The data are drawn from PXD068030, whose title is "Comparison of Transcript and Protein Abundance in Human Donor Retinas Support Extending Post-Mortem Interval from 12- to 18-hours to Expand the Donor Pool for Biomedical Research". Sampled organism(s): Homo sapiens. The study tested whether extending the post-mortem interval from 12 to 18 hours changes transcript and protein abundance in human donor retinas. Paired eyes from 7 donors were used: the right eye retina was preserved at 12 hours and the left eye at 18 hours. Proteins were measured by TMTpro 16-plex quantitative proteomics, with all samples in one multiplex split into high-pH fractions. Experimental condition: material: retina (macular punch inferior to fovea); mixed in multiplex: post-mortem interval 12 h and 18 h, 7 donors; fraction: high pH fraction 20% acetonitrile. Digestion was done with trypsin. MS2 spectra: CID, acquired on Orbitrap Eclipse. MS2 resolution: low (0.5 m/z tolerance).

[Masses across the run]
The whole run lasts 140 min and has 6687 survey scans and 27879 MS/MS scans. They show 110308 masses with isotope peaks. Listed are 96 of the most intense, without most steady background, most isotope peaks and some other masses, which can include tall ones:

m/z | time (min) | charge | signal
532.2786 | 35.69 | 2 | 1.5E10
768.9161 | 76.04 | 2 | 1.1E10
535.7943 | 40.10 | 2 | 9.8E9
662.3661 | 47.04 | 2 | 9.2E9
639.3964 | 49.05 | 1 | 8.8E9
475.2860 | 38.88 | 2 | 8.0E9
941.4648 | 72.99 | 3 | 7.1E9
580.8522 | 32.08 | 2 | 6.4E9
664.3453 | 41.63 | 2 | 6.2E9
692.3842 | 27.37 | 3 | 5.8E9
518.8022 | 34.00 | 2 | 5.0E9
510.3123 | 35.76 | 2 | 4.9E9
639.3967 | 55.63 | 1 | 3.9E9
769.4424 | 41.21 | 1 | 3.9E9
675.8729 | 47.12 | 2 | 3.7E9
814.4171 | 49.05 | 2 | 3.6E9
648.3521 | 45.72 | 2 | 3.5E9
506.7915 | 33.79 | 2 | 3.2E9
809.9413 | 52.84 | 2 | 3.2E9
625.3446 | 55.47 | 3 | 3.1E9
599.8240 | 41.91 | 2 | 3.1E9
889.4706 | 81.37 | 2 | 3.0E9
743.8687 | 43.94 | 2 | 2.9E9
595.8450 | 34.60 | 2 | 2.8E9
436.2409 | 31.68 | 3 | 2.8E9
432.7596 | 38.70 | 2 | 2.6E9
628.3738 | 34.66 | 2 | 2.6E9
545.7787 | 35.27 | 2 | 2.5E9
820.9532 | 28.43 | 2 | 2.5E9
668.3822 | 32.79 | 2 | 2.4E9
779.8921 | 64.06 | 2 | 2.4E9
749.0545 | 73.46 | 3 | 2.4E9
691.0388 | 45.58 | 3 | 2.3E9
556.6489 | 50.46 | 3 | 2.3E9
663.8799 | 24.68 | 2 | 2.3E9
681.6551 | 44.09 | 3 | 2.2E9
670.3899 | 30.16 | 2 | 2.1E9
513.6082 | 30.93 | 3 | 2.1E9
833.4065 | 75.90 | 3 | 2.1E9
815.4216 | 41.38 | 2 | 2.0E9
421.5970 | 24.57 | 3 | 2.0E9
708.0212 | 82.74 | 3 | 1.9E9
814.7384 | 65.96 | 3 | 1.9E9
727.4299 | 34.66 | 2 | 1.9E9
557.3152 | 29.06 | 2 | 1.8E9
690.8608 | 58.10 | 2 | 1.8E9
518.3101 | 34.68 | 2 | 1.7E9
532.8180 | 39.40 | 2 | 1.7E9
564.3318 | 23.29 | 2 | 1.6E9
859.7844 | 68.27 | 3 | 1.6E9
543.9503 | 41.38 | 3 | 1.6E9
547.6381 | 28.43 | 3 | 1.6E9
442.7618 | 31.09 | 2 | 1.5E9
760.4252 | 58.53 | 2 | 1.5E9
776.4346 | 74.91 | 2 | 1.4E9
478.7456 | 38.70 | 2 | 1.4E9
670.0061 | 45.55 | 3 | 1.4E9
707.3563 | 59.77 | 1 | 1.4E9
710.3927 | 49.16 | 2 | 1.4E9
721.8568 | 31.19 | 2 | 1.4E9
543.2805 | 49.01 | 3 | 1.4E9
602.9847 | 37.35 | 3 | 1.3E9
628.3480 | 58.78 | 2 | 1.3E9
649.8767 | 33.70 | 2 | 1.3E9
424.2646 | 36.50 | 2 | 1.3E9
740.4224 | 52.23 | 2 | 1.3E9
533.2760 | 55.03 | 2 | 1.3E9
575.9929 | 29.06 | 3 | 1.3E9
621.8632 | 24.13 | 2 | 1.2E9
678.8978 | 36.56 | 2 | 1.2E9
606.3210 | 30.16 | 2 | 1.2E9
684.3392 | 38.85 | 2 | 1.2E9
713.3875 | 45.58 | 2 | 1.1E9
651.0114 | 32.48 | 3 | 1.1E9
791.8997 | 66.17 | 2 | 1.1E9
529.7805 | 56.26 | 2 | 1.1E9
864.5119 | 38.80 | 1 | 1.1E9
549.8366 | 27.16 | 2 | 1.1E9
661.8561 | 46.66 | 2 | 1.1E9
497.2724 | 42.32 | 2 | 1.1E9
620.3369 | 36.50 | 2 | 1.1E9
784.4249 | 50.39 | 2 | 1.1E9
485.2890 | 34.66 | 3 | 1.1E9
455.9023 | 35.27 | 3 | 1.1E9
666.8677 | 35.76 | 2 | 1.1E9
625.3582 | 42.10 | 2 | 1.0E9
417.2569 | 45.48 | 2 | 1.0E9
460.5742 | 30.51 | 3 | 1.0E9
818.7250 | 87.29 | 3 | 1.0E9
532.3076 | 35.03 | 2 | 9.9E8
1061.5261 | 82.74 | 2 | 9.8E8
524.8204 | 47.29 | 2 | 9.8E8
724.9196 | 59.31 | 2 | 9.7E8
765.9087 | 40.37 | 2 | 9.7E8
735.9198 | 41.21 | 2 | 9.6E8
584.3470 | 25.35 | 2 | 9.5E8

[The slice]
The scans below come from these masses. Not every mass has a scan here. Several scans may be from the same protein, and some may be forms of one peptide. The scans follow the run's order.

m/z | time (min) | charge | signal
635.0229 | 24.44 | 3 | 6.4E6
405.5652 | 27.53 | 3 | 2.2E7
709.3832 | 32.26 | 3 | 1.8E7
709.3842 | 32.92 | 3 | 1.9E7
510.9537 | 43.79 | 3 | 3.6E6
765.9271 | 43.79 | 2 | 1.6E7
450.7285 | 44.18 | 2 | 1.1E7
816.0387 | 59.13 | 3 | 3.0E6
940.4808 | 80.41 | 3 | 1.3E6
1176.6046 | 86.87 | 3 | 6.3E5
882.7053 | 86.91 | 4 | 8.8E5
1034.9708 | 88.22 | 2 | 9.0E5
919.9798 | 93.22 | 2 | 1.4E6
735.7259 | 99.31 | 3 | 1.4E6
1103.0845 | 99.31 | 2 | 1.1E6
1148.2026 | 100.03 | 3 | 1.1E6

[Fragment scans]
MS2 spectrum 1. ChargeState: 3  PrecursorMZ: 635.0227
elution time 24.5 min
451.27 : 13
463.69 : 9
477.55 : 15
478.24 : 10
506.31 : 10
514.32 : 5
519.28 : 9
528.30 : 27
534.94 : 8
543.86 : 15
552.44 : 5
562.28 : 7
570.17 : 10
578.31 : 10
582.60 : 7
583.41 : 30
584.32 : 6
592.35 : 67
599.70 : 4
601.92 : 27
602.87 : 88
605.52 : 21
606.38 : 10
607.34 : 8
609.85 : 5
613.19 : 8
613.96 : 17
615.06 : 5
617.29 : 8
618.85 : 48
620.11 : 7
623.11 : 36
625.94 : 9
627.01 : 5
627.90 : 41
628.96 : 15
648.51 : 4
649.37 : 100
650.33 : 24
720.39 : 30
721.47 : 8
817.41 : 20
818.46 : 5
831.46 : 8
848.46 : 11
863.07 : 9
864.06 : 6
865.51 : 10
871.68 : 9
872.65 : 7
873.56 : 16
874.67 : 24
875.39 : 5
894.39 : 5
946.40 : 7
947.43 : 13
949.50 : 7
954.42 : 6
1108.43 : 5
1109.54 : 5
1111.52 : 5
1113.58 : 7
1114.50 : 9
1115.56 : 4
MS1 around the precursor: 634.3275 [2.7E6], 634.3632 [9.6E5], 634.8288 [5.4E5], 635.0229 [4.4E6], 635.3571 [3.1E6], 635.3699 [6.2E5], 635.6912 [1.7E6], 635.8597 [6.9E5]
Top hit: [+304.2071]-TAQPDHTQAPTK[+304.2071]
Match probability: 0.99
Next best: n/a
From: Methyl-CpG-binding domain protein 1 (MBD1, Q9UIS9)
Interpreted peaks: 649.37 is y_3; 592.35 is b_8 2+; 618.85 is b_9-H2O 2+; 627.90 is b_9 2+; 720.39 is y_4; 583.41 is b_8-H2O 2+; 528.30 is b_7 2+; 650.33 is y_3 isotope; 817.41 is b_5; 543.86 is y_7 2+; 451.27 is y_1; 848.46 is y_5; 478.24 is b_6 2+; 519.28 is b_7-H2O 2+; 534.94 is y_7-H2O 2+; 721.47 is y_4 isotope; 831.46 is y_5-NH3; 949.50 is y_6; 954.42 is b_6; 552.44 is y_2; 818.46 is b_5 isotope

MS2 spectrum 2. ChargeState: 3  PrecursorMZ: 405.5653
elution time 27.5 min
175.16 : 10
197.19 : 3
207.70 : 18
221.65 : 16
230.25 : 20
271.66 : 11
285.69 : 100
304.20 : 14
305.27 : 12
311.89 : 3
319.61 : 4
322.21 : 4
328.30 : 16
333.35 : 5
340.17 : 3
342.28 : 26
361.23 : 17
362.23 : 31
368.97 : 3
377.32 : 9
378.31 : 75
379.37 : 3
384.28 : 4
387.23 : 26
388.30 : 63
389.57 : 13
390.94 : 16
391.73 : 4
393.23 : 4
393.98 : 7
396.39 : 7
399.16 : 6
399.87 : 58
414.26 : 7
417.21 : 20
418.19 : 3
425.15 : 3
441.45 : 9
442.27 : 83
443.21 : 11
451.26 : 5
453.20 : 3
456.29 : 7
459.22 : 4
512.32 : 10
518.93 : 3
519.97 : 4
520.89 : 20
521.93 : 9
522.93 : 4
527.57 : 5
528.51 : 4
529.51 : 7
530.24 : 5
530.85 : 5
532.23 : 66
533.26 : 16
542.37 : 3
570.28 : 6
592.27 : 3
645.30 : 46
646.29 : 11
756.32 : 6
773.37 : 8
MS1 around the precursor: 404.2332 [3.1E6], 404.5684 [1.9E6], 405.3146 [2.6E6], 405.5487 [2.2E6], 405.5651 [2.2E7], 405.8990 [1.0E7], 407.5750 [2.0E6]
Top hit: [+304.2071]-HQLDLER
Match probability: 0.99
Next best: n/a
From: Calpain-7 (CAPN7, Q9Y6W3)
Interpreted peaks: 285.69 is b_2 2+; 442.27 is b_1; 378.31 is y_6-H2O 2+; 532.23 is y_4; 645.30 is y_5; 342.28 is b_3 2+; 387.23 is y_6 2+; 520.89 is b_6 2+; 417.21 is y_3; 390.94 is b_4-H2O 2+; 221.65 is b_1 2+; 533.26 is y_4 isotope; 304.20 is y_2; 646.29 is y_5 isotope; 443.21 is b_1 isotope; 175.16 is y_1; 773.37 is y_6; 414.26 is a_1; 456.29 is b_5 2+; 399.16 is y_3-H2O; 570.28 is b_2; 418.19 is y_3 isotope; 542.37 is a_2

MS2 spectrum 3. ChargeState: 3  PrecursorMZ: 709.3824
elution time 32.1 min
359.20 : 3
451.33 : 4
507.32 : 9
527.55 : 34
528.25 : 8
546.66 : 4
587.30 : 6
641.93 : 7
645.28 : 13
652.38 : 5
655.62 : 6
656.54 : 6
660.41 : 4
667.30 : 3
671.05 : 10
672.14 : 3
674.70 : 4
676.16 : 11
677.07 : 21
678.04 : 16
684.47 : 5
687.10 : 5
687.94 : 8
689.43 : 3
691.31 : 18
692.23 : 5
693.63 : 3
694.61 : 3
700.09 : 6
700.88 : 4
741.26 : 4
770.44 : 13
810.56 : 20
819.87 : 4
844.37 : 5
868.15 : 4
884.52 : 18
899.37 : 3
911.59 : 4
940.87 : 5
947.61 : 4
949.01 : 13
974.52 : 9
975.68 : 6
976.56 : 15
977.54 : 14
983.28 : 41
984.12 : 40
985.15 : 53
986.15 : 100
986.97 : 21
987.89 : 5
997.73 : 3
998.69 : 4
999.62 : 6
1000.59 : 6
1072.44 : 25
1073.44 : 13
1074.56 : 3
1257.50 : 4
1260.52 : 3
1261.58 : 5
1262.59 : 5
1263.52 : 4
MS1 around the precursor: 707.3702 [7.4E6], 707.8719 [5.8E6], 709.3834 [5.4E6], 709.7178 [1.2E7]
Top hit: [+304.2071]-SN[+0.9840]K[+304.2071]DGGNQEVEIAR
Match probability: 0.90
Next best: [+304.2071]-SNK[+304.2071]DGGN[+0.9840]QEVEIAR - 0.05
From: cAMP-dependent protein kinase type II-alpha regulatory subunit (PRKAR2A, P13861)
Interpreted peaks (top candidate): 1072.44 is y_10; 810.56 is y_12 2+; 884.52 is b_11 2+; 976.56 is b_13 2+; 1073.44 is y_10 isotope; 770.44 is b_9 2+; 507.32 is b_2; 641.93 is b_7 2+; 587.30 is y_5; 844.37 is y_7; 911.59 is a_3; 868.15 is y_13 2+; 359.20 is y_3

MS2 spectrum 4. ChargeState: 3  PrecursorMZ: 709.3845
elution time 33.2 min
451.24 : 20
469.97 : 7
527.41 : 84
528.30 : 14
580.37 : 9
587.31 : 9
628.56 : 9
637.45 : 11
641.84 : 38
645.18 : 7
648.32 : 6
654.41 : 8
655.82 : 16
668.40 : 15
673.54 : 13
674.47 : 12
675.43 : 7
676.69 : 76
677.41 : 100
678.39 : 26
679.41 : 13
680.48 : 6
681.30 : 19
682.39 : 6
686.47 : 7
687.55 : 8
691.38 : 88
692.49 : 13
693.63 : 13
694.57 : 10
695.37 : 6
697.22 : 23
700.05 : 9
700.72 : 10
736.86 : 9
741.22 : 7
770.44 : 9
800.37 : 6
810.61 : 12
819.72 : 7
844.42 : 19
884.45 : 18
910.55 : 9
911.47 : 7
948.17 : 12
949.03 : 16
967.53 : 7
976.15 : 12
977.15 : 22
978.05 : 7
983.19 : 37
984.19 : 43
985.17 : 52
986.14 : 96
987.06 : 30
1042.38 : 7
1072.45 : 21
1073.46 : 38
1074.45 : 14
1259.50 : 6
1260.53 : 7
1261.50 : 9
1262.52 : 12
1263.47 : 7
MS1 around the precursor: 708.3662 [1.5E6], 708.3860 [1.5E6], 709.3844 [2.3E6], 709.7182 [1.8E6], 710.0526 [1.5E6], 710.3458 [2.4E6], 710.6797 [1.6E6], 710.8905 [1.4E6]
The same precursor as scan 3. A modification may sit on another residue here, which would move the fragments between the two sites. Shared peaks include scan 3's b_7 2+, b_9 2+, b_11 2+, y_5 and y_7.
Top hit: [+304.2071]-SNK[+304.2071]DGGN[+0.9840]QEVEIAR
Match probability: 0.80
Next best: [+304.2071]-SN[+0.9840]K[+304.2071]DGGNQEVEIAR - 0.15
From: cAMP-dependent protein kinase type II-alpha regulatory subunit (PRKAR2A, P13861)
Interpreted peaks (top candidate): 527.41 is b_4 2+; 641.84 is b_7 2+; 1073.46 is y_10; 844.42 is y_7; 884.45 is b_11 2+; 1074.45 is y_10 isotope; 587.31 is y_5; 910.55 is a_3; 770.44 is b_9 2+; 967.53 is b_13-H2O 2+; 469.97 is b_3 2+

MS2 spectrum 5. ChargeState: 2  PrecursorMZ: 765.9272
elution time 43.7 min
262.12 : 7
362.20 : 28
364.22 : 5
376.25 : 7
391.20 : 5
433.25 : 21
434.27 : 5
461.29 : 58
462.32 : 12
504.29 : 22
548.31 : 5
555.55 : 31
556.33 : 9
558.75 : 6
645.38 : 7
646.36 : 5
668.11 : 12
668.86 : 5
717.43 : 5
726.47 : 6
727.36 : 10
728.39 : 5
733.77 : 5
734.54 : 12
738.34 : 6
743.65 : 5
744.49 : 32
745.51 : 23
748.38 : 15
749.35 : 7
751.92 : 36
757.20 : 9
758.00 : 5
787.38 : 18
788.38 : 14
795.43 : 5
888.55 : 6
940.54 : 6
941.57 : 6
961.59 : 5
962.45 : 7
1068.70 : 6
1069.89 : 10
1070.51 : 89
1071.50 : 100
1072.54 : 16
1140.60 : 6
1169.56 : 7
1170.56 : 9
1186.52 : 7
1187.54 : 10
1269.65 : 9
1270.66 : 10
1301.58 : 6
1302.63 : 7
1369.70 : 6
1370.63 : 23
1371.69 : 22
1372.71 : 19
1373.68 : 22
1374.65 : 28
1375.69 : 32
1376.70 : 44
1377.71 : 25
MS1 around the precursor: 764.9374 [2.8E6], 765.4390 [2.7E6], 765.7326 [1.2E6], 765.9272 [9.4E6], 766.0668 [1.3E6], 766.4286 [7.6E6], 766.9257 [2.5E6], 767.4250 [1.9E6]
Top hit: [+304.2071]-GVPSVPVAEESR
Match probability: 0.98
Next best: n/a
From: Solute carrier family 12 member 7 (SLC12A7, Q9Y666)
Interpreted peaks: 1070.51 is y_10; 461.29 is b_2; 744.49 is b_5; 362.20 is b_1; 433.25 is a_2; 787.38 is y_7; 462.32 is b_2 isotope; 1269.65 is b_10; 757.20 is p-H2O 2+; 1169.56 is y_11; 645.38 is b_4; 262.12 is y_2; 1140.60 is b_9; 940.54 is b_7; 726.47 is b_5-H2O; 391.20 is y_3

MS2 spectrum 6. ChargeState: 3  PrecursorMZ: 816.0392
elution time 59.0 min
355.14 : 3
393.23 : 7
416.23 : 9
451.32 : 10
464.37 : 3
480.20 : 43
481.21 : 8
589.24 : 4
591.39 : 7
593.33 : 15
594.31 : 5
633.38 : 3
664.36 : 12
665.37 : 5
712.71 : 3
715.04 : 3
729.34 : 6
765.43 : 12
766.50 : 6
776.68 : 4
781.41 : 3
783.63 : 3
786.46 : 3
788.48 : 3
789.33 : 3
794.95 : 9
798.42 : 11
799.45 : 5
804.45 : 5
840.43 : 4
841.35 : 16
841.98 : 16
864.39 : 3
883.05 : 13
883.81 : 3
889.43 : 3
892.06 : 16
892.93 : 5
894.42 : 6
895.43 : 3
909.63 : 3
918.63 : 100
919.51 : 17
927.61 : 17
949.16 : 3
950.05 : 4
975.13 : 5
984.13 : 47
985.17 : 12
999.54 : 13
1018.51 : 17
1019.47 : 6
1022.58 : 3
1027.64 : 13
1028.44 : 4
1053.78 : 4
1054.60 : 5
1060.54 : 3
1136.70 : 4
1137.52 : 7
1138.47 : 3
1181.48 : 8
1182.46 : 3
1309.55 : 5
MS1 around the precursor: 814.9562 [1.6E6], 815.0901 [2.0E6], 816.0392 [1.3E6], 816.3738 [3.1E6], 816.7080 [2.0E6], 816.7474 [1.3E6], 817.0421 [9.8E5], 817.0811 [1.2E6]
Top hit: [+304.2071]-GYGFC[+57.0215]EYQDQETALSAM[+15.9949]R
Match probability: 0.99
Next best: n/a
From: Cleavage stimulation factor subunit 2 tau variant (CSTF2T, Q9H0L4) (or a close relative)
Interpreted peaks: 918.63 is b_13-H2O 2+; 984.13 is b_14 2+; 480.20 is y_4; 927.61 is b_13 2+; 1018.51 is b_6; 892.06 is b_12 2+; 841.35 is b_11 2+; 593.33 is y_5; 1027.64 is b_15 2+; 883.05 is b_12-H2O 2+; 765.43 is y_7; 664.36 is y_6; 481.21 is y_4 isotope; 1181.48 is b_7; 1137.52 is y_10; 393.23 is y_3; 729.34 is b_4; 766.50 is y_7 isotope; 1019.47 is b_6 isotope; 894.42 is y_8; 1309.55 is b_8; 594.31 is y_5 isotope; 665.37 is y_6 isotope; 1136.70 is b_17 2+; 715.04 is y_12 2+; 1182.46 is b_7 isotope; 889.43 is b_5; 633.38 is y_11 2+; 1022.58 is y_9; 895.43 is y_8 isotope; 1138.47 is y_10 isotope

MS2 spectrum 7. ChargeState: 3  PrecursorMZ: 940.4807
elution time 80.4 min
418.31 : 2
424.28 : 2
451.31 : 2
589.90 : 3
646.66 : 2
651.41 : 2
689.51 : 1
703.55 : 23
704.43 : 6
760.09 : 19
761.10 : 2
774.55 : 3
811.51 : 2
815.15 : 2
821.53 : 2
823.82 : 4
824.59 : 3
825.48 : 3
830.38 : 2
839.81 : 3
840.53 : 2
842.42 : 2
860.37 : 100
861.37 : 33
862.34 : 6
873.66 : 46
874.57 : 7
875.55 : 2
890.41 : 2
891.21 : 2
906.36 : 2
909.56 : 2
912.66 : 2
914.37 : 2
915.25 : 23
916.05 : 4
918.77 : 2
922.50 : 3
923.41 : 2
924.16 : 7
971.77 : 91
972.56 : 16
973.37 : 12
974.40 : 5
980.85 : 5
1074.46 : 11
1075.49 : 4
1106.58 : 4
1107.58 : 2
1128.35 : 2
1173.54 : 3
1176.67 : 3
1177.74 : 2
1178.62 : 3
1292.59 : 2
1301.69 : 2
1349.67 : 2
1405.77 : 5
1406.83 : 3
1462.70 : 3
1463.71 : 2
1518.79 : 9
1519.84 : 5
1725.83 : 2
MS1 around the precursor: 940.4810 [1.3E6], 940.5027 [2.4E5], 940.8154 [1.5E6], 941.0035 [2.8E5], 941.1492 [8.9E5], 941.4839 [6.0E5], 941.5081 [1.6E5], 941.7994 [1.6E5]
Top hit: [+304.2071]-TTASGVEDLNIIQVTIPDDDNER
Match probability: 0.90
Next best: n/a
From: General transcription factor II-I (GTF2I, P78347)
Interpreted peaks: 860.37 is y_7; 971.77 is b_16-H2O 2+; 873.66 is b_14 2+; 861.37 is y_7 isotope; 703.55 is b_11 2+; 915.25 is b_15-H2O 2+; 760.09 is b_12 2+; 973.37 is y_8; 1074.46 is y_9; 1518.79 is b_12; 924.16 is b_15 2+; 1405.77 is b_11; 974.40 is y_8 isotope; 1519.84 is b_12 isotope; 1075.49 is y_9 isotope; 1178.62 is b_9; 1406.83 is b_11 isotope; 1173.54 is y_10; 922.50 is a_7; 1292.59 is b_10; 1301.69 is y_11; 418.31 is y_3

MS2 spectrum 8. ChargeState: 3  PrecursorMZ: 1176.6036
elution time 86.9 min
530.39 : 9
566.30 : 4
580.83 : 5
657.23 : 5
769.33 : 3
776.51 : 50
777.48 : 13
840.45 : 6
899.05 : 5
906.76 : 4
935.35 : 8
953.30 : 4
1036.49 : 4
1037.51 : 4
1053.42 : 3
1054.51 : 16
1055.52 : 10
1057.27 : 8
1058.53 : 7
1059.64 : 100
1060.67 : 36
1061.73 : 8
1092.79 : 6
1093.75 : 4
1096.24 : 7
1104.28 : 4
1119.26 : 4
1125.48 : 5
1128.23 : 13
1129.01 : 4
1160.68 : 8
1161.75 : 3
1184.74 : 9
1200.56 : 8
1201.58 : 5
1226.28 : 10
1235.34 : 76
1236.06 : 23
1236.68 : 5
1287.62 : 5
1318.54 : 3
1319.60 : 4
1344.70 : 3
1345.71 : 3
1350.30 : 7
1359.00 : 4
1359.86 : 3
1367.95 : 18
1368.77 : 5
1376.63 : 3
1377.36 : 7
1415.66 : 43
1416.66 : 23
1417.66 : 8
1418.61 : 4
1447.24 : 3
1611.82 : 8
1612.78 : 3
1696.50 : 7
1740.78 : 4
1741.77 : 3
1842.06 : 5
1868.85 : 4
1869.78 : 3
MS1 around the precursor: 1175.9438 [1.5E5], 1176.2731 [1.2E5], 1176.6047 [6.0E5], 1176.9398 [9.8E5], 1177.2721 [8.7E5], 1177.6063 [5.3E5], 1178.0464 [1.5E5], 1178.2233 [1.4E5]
Top hit: [+304.2071]-VEFDEEFSGAPVEGAGEEALTPSVPIN[+0.9840]K[+304.2071]
Match probability: 0.90
Next best: n/a
From: DNA topoisomerase 2-beta (TOP2B, Q02880)
Interpreted peaks: 1059.64 is y_7; 1235.34 is b_21 2+; 776.51 is y_4; 1415.66 is b_10; 1060.67 is y_7 isotope; 1416.66 is b_10 isotope; 1367.95 is b_24-H2O 2+; 1128.23 is b_19 2+; 777.48 is y_4 isotope; 1226.28 is b_21-H2O 2+; 530.39 is y_7 2+; 1184.74 is b_20 2+; 935.35 is b_15 2+; 1057.27 is y_18 2+; 1611.82 is b_12; 1160.68 is y_8; 1200.56 is b_7; 1287.62 is b_8; 580.83 is y_8 2+; 1201.58 is b_7 isotope; 1740.78 is b_13; 566.30 is y_2; 1868.85 is b_15; 1376.63 is b_24 2+; 1053.42 is b_6; 1612.78 is b_12 isotope; 1869.78 is b_15 isotope; 1161.75 is y_8 isotope; 1741.77 is b_13 isotope

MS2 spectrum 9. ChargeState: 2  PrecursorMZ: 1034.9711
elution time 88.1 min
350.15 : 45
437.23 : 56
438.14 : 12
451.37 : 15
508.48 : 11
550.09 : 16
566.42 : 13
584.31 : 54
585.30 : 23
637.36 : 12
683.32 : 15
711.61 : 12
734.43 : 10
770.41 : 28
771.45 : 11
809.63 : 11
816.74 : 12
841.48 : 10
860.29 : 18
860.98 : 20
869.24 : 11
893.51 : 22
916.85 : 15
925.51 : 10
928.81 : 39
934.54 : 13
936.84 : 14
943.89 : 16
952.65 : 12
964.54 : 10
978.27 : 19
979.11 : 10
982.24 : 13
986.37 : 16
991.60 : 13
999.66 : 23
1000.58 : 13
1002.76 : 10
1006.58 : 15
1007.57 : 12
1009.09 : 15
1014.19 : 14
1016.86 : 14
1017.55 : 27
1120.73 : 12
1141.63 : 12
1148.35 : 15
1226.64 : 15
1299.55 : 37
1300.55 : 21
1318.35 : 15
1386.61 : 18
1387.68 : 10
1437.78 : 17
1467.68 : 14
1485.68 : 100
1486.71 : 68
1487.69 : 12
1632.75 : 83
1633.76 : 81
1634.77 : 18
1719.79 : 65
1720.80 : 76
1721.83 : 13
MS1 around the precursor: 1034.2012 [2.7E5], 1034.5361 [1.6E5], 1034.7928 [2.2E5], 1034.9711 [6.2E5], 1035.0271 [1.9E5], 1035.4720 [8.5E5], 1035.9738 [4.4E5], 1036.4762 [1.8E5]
Top hit: [+304.2071]-FDSNEEDSASVFSPSF
Match probability: 0.90
Next best: n/a
From: DNA topoisomerase 2-beta (TOP2B, Q02880)
Interpreted peaks: 1485.68 is b_11; 1632.75 is b_12; 1633.76 is b_12 isotope; 1720.80 is b_13 isotope; 1486.71 is b_11 isotope; 1719.79 is b_13; 437.23 is y_4; 584.31 is y_5; 350.15 is y_3; 1299.55 is b_9; 770.41 is y_7; 585.30 is y_5 isotope; 1300.55 is b_9 isotope; 1386.61 is b_10; 683.32 is y_6; 1467.68 is b_11-H2O; 637.36 is b_3-NH3; 1141.63 is b_7; 438.14 is y_4 isotope; 771.45 is y_7 isotope; 841.48 is y_8; 1387.68 is b_10 isotope

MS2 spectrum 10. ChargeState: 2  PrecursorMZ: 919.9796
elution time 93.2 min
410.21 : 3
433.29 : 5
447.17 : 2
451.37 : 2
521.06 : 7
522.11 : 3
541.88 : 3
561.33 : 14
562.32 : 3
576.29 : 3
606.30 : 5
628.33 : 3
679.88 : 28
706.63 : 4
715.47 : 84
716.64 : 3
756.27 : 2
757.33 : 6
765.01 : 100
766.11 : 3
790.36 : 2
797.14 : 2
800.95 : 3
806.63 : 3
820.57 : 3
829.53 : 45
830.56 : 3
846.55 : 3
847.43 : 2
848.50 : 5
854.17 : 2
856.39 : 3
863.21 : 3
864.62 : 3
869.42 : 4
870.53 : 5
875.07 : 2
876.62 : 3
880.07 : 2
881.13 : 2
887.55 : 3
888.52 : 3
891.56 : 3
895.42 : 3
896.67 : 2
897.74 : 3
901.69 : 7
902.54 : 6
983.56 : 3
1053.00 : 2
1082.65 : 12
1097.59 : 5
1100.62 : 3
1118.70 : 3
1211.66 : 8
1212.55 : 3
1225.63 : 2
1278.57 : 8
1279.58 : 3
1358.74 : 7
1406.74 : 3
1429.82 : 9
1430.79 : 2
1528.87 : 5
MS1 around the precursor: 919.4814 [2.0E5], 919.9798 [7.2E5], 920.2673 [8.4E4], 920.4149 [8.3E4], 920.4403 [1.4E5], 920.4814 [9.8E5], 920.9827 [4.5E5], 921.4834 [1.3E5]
Top hit: [+304.2071]-QQPPDLVEFAVEY
Match probability: 0.90
Next best: n/a
From: cAMP-dependent protein kinase type II-alpha regulatory subunit (PRKAR2A, P13861)
Interpreted peaks: 561.33 is b_2; 1082.65 is b_7; 1429.82 is b_10; 1211.66 is b_8; 1278.57 is y_11; 1358.74 is b_9; 757.33 is y_6; 1528.87 is b_11; 870.53 is b_5; 433.29 is b_1; 983.56 is b_6; 1406.74 is y_12; 628.33 is y_5; 1279.58 is y_11 isotope; 1212.55 is b_8 isotope; 410.21 is y_3; 856.39 is y_7; 562.32 is b_2 isotope; 1430.79 is b_10 isotope

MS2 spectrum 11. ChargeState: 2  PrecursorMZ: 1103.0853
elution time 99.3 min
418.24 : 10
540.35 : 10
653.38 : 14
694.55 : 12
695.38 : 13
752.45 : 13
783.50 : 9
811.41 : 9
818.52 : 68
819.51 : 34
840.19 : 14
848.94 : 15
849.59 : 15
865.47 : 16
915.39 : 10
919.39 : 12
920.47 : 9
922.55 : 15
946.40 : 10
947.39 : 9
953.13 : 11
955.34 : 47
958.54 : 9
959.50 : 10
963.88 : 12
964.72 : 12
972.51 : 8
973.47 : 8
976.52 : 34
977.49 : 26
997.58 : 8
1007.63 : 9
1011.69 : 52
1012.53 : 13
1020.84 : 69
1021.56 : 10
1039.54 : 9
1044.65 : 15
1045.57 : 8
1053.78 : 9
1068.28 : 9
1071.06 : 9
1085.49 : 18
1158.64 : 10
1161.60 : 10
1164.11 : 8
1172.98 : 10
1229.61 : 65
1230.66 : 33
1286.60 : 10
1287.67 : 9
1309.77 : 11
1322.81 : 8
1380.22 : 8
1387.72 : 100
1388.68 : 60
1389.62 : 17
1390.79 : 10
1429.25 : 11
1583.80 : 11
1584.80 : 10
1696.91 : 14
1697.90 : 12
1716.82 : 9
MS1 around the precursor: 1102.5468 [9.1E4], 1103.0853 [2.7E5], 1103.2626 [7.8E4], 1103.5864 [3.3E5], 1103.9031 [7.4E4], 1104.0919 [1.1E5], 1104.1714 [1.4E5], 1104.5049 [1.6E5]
Top hit: [+304.2071]-LAPEEEAGGAGTPVITEIF
Match probability: 0.99
Next best: n/a
From: Methyl-CpG-binding domain protein 1 (MBD1, Q9UIS9)
Interpreted peaks: 1387.72 is b_12; 818.52 is y_7; 1229.61 is b_10; 1388.68 is b_12 isotope; 819.51 is y_7 isotope; 976.52 is y_9; 1230.66 is b_10 isotope; 977.49 is y_9 isotope; 1044.65 is b_7; 1696.91 is b_15; 1697.90 is b_15 isotope; 919.39 is y_8; 1583.80 is b_14; 418.24 is b_1; 1161.60 is y_12; 1286.60 is b_11; 1584.80 is b_14 isotope; 1158.64 is b_9; 1716.82 is y_17; 1287.67 is b_11 isotope; 958.54 is y_9-H2O; 1045.57 is b_7 isotope

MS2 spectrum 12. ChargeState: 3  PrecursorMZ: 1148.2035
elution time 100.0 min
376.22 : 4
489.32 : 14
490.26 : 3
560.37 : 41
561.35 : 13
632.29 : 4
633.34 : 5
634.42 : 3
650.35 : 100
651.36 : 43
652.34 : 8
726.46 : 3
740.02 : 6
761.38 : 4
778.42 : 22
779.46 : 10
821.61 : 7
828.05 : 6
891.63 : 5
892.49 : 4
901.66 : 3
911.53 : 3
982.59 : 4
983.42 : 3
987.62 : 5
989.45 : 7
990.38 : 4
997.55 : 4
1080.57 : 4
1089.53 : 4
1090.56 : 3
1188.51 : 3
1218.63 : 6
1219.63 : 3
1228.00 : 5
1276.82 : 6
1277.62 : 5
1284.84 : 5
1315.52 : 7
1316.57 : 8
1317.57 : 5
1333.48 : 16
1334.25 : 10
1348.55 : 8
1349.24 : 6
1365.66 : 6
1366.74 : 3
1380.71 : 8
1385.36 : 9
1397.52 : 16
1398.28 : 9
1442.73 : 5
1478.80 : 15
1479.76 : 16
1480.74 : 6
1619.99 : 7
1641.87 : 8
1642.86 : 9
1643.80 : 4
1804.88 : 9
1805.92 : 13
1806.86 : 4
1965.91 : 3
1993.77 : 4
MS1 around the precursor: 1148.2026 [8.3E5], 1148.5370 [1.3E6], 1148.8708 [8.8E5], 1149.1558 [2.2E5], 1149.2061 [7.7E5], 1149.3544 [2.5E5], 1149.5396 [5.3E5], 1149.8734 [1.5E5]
Top hit: [+304.2071]-ALAPS[+79.9663]PPAEFIYYC[+57.0215]VDEDELQPYTNR
Match probability: 0.99
Next best: n/a
From: Methyl-CpG-binding domain protein 1 (MBD1, Q9UIS9)
Interpreted peaks: 650.35 is y_5; 651.36 is y_5 isotope; 560.37 is b_3; 778.42 is y_6; 1333.48 is b_20 2+; 1397.52 is b_21 2+; 1478.80 is b_11 or y_12; 489.32 is b_2; 1805.92 is b_13 isotope; 561.35 is b_3 isotope; 779.46 is y_6 isotope; 1385.36 is y_22-NH3 2+; 1804.88 is b_13; 1642.86 is b_12 isotope; 1641.87 is b_12; 1380.71 is b_11-H3PO4; 1276.82 is b_19 2+; 1365.66 is b_10; 1218.63 is b_9; 891.63 is y_7; 1089.53 is b_8; 632.29 is y_5-H2O; 376.22 is b_1; 761.38 is y_6-NH3; 1090.56 is b_8 isotope; 490.26 is b_2 isotope; 901.66 is y_14 2+; 726.46 is b_5-H3PO4; 1366.74 is b_10 isotope; 1219.63 is b_9 isotope

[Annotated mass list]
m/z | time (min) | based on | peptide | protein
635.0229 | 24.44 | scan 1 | [+304.2071]-TAQPDHTQAPTK[+304.2071] | MBD1
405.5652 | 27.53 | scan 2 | [+304.2071]-HQLDLER | CAPN7
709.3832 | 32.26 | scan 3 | [+304.2071]-SN[+0.9840]K[+304.2071]DGGNQEVEIAR (site uncertain) | PRKAR2A
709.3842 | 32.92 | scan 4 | [+304.2071]-SNK[+304.2071]DGGN[+0.9840]QEVEIAR (site uncertain) | PRKAR2A
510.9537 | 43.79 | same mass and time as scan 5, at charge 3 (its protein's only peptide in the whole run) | [+304.2071]-GVPSVPVAEESR | SLC12A7 (rests on one peptide)
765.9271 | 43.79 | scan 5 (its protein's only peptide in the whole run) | [+304.2071]-GVPSVPVAEESR | SLC12A7 (rests on one peptide)
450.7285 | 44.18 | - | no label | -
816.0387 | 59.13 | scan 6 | [+304.2071]-GYGFC[+57.0215]EYQDQETALSAM[+15.9949]R | CSTF2T (or a close relative)
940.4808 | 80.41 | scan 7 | [+304.2071]-TTASGVEDLNIIQVTIPDDDNER | GTF2I
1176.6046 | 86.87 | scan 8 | [+304.2071]-VEFDEEFSGAPVEGAGEEALTPSVPIN[+0.9840]K[+304.2071] | TOP2B
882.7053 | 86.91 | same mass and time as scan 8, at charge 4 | [+304.2071]-VEFDEEFSGAPVEGAGEEALTPSVPIN[+0.9840]K[+304.2071] | TOP2B
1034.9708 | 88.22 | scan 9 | [+304.2071]-FDSNEEDSASVFSPSF | TOP2B
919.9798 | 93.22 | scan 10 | [+304.2071]-QQPPDLVEFAVEY | PRKAR2A
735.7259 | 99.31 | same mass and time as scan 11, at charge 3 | [+304.2071]-LAPEEEAGGAGTPVITEIF | MBD1
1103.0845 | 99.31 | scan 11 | [+304.2071]-LAPEEEAGGAGTPVITEIF | MBD1
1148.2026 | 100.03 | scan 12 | [+304.2071]-ALAPS[+79.9663]PPAEFIYYC[+57.0215]VDEDELQPYTNR | MBD1

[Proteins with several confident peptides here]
- Scans 1, 11 and 12: 3 peptides of Methyl-CpG-binding domain protein 1 (MBD1, Q9UIS9). These scans cover residues 307-332, 429-440 and 559-577 of its 605 residues.
- Scans 3, 4 and 10: 2 peptides of cAMP-dependent protein kinase type II-alpha regulatory subunit (PRKAR2A, P13861). These scans cover residues 24-36 and 316-329 of its 404 residues.
- Scans 8 and 9: 2 peptides of DNA topoisomerase 2-beta (TOP2B, Q02880). These scans cover residues 1272-1299 and 1464-1479 of its 1626 residues.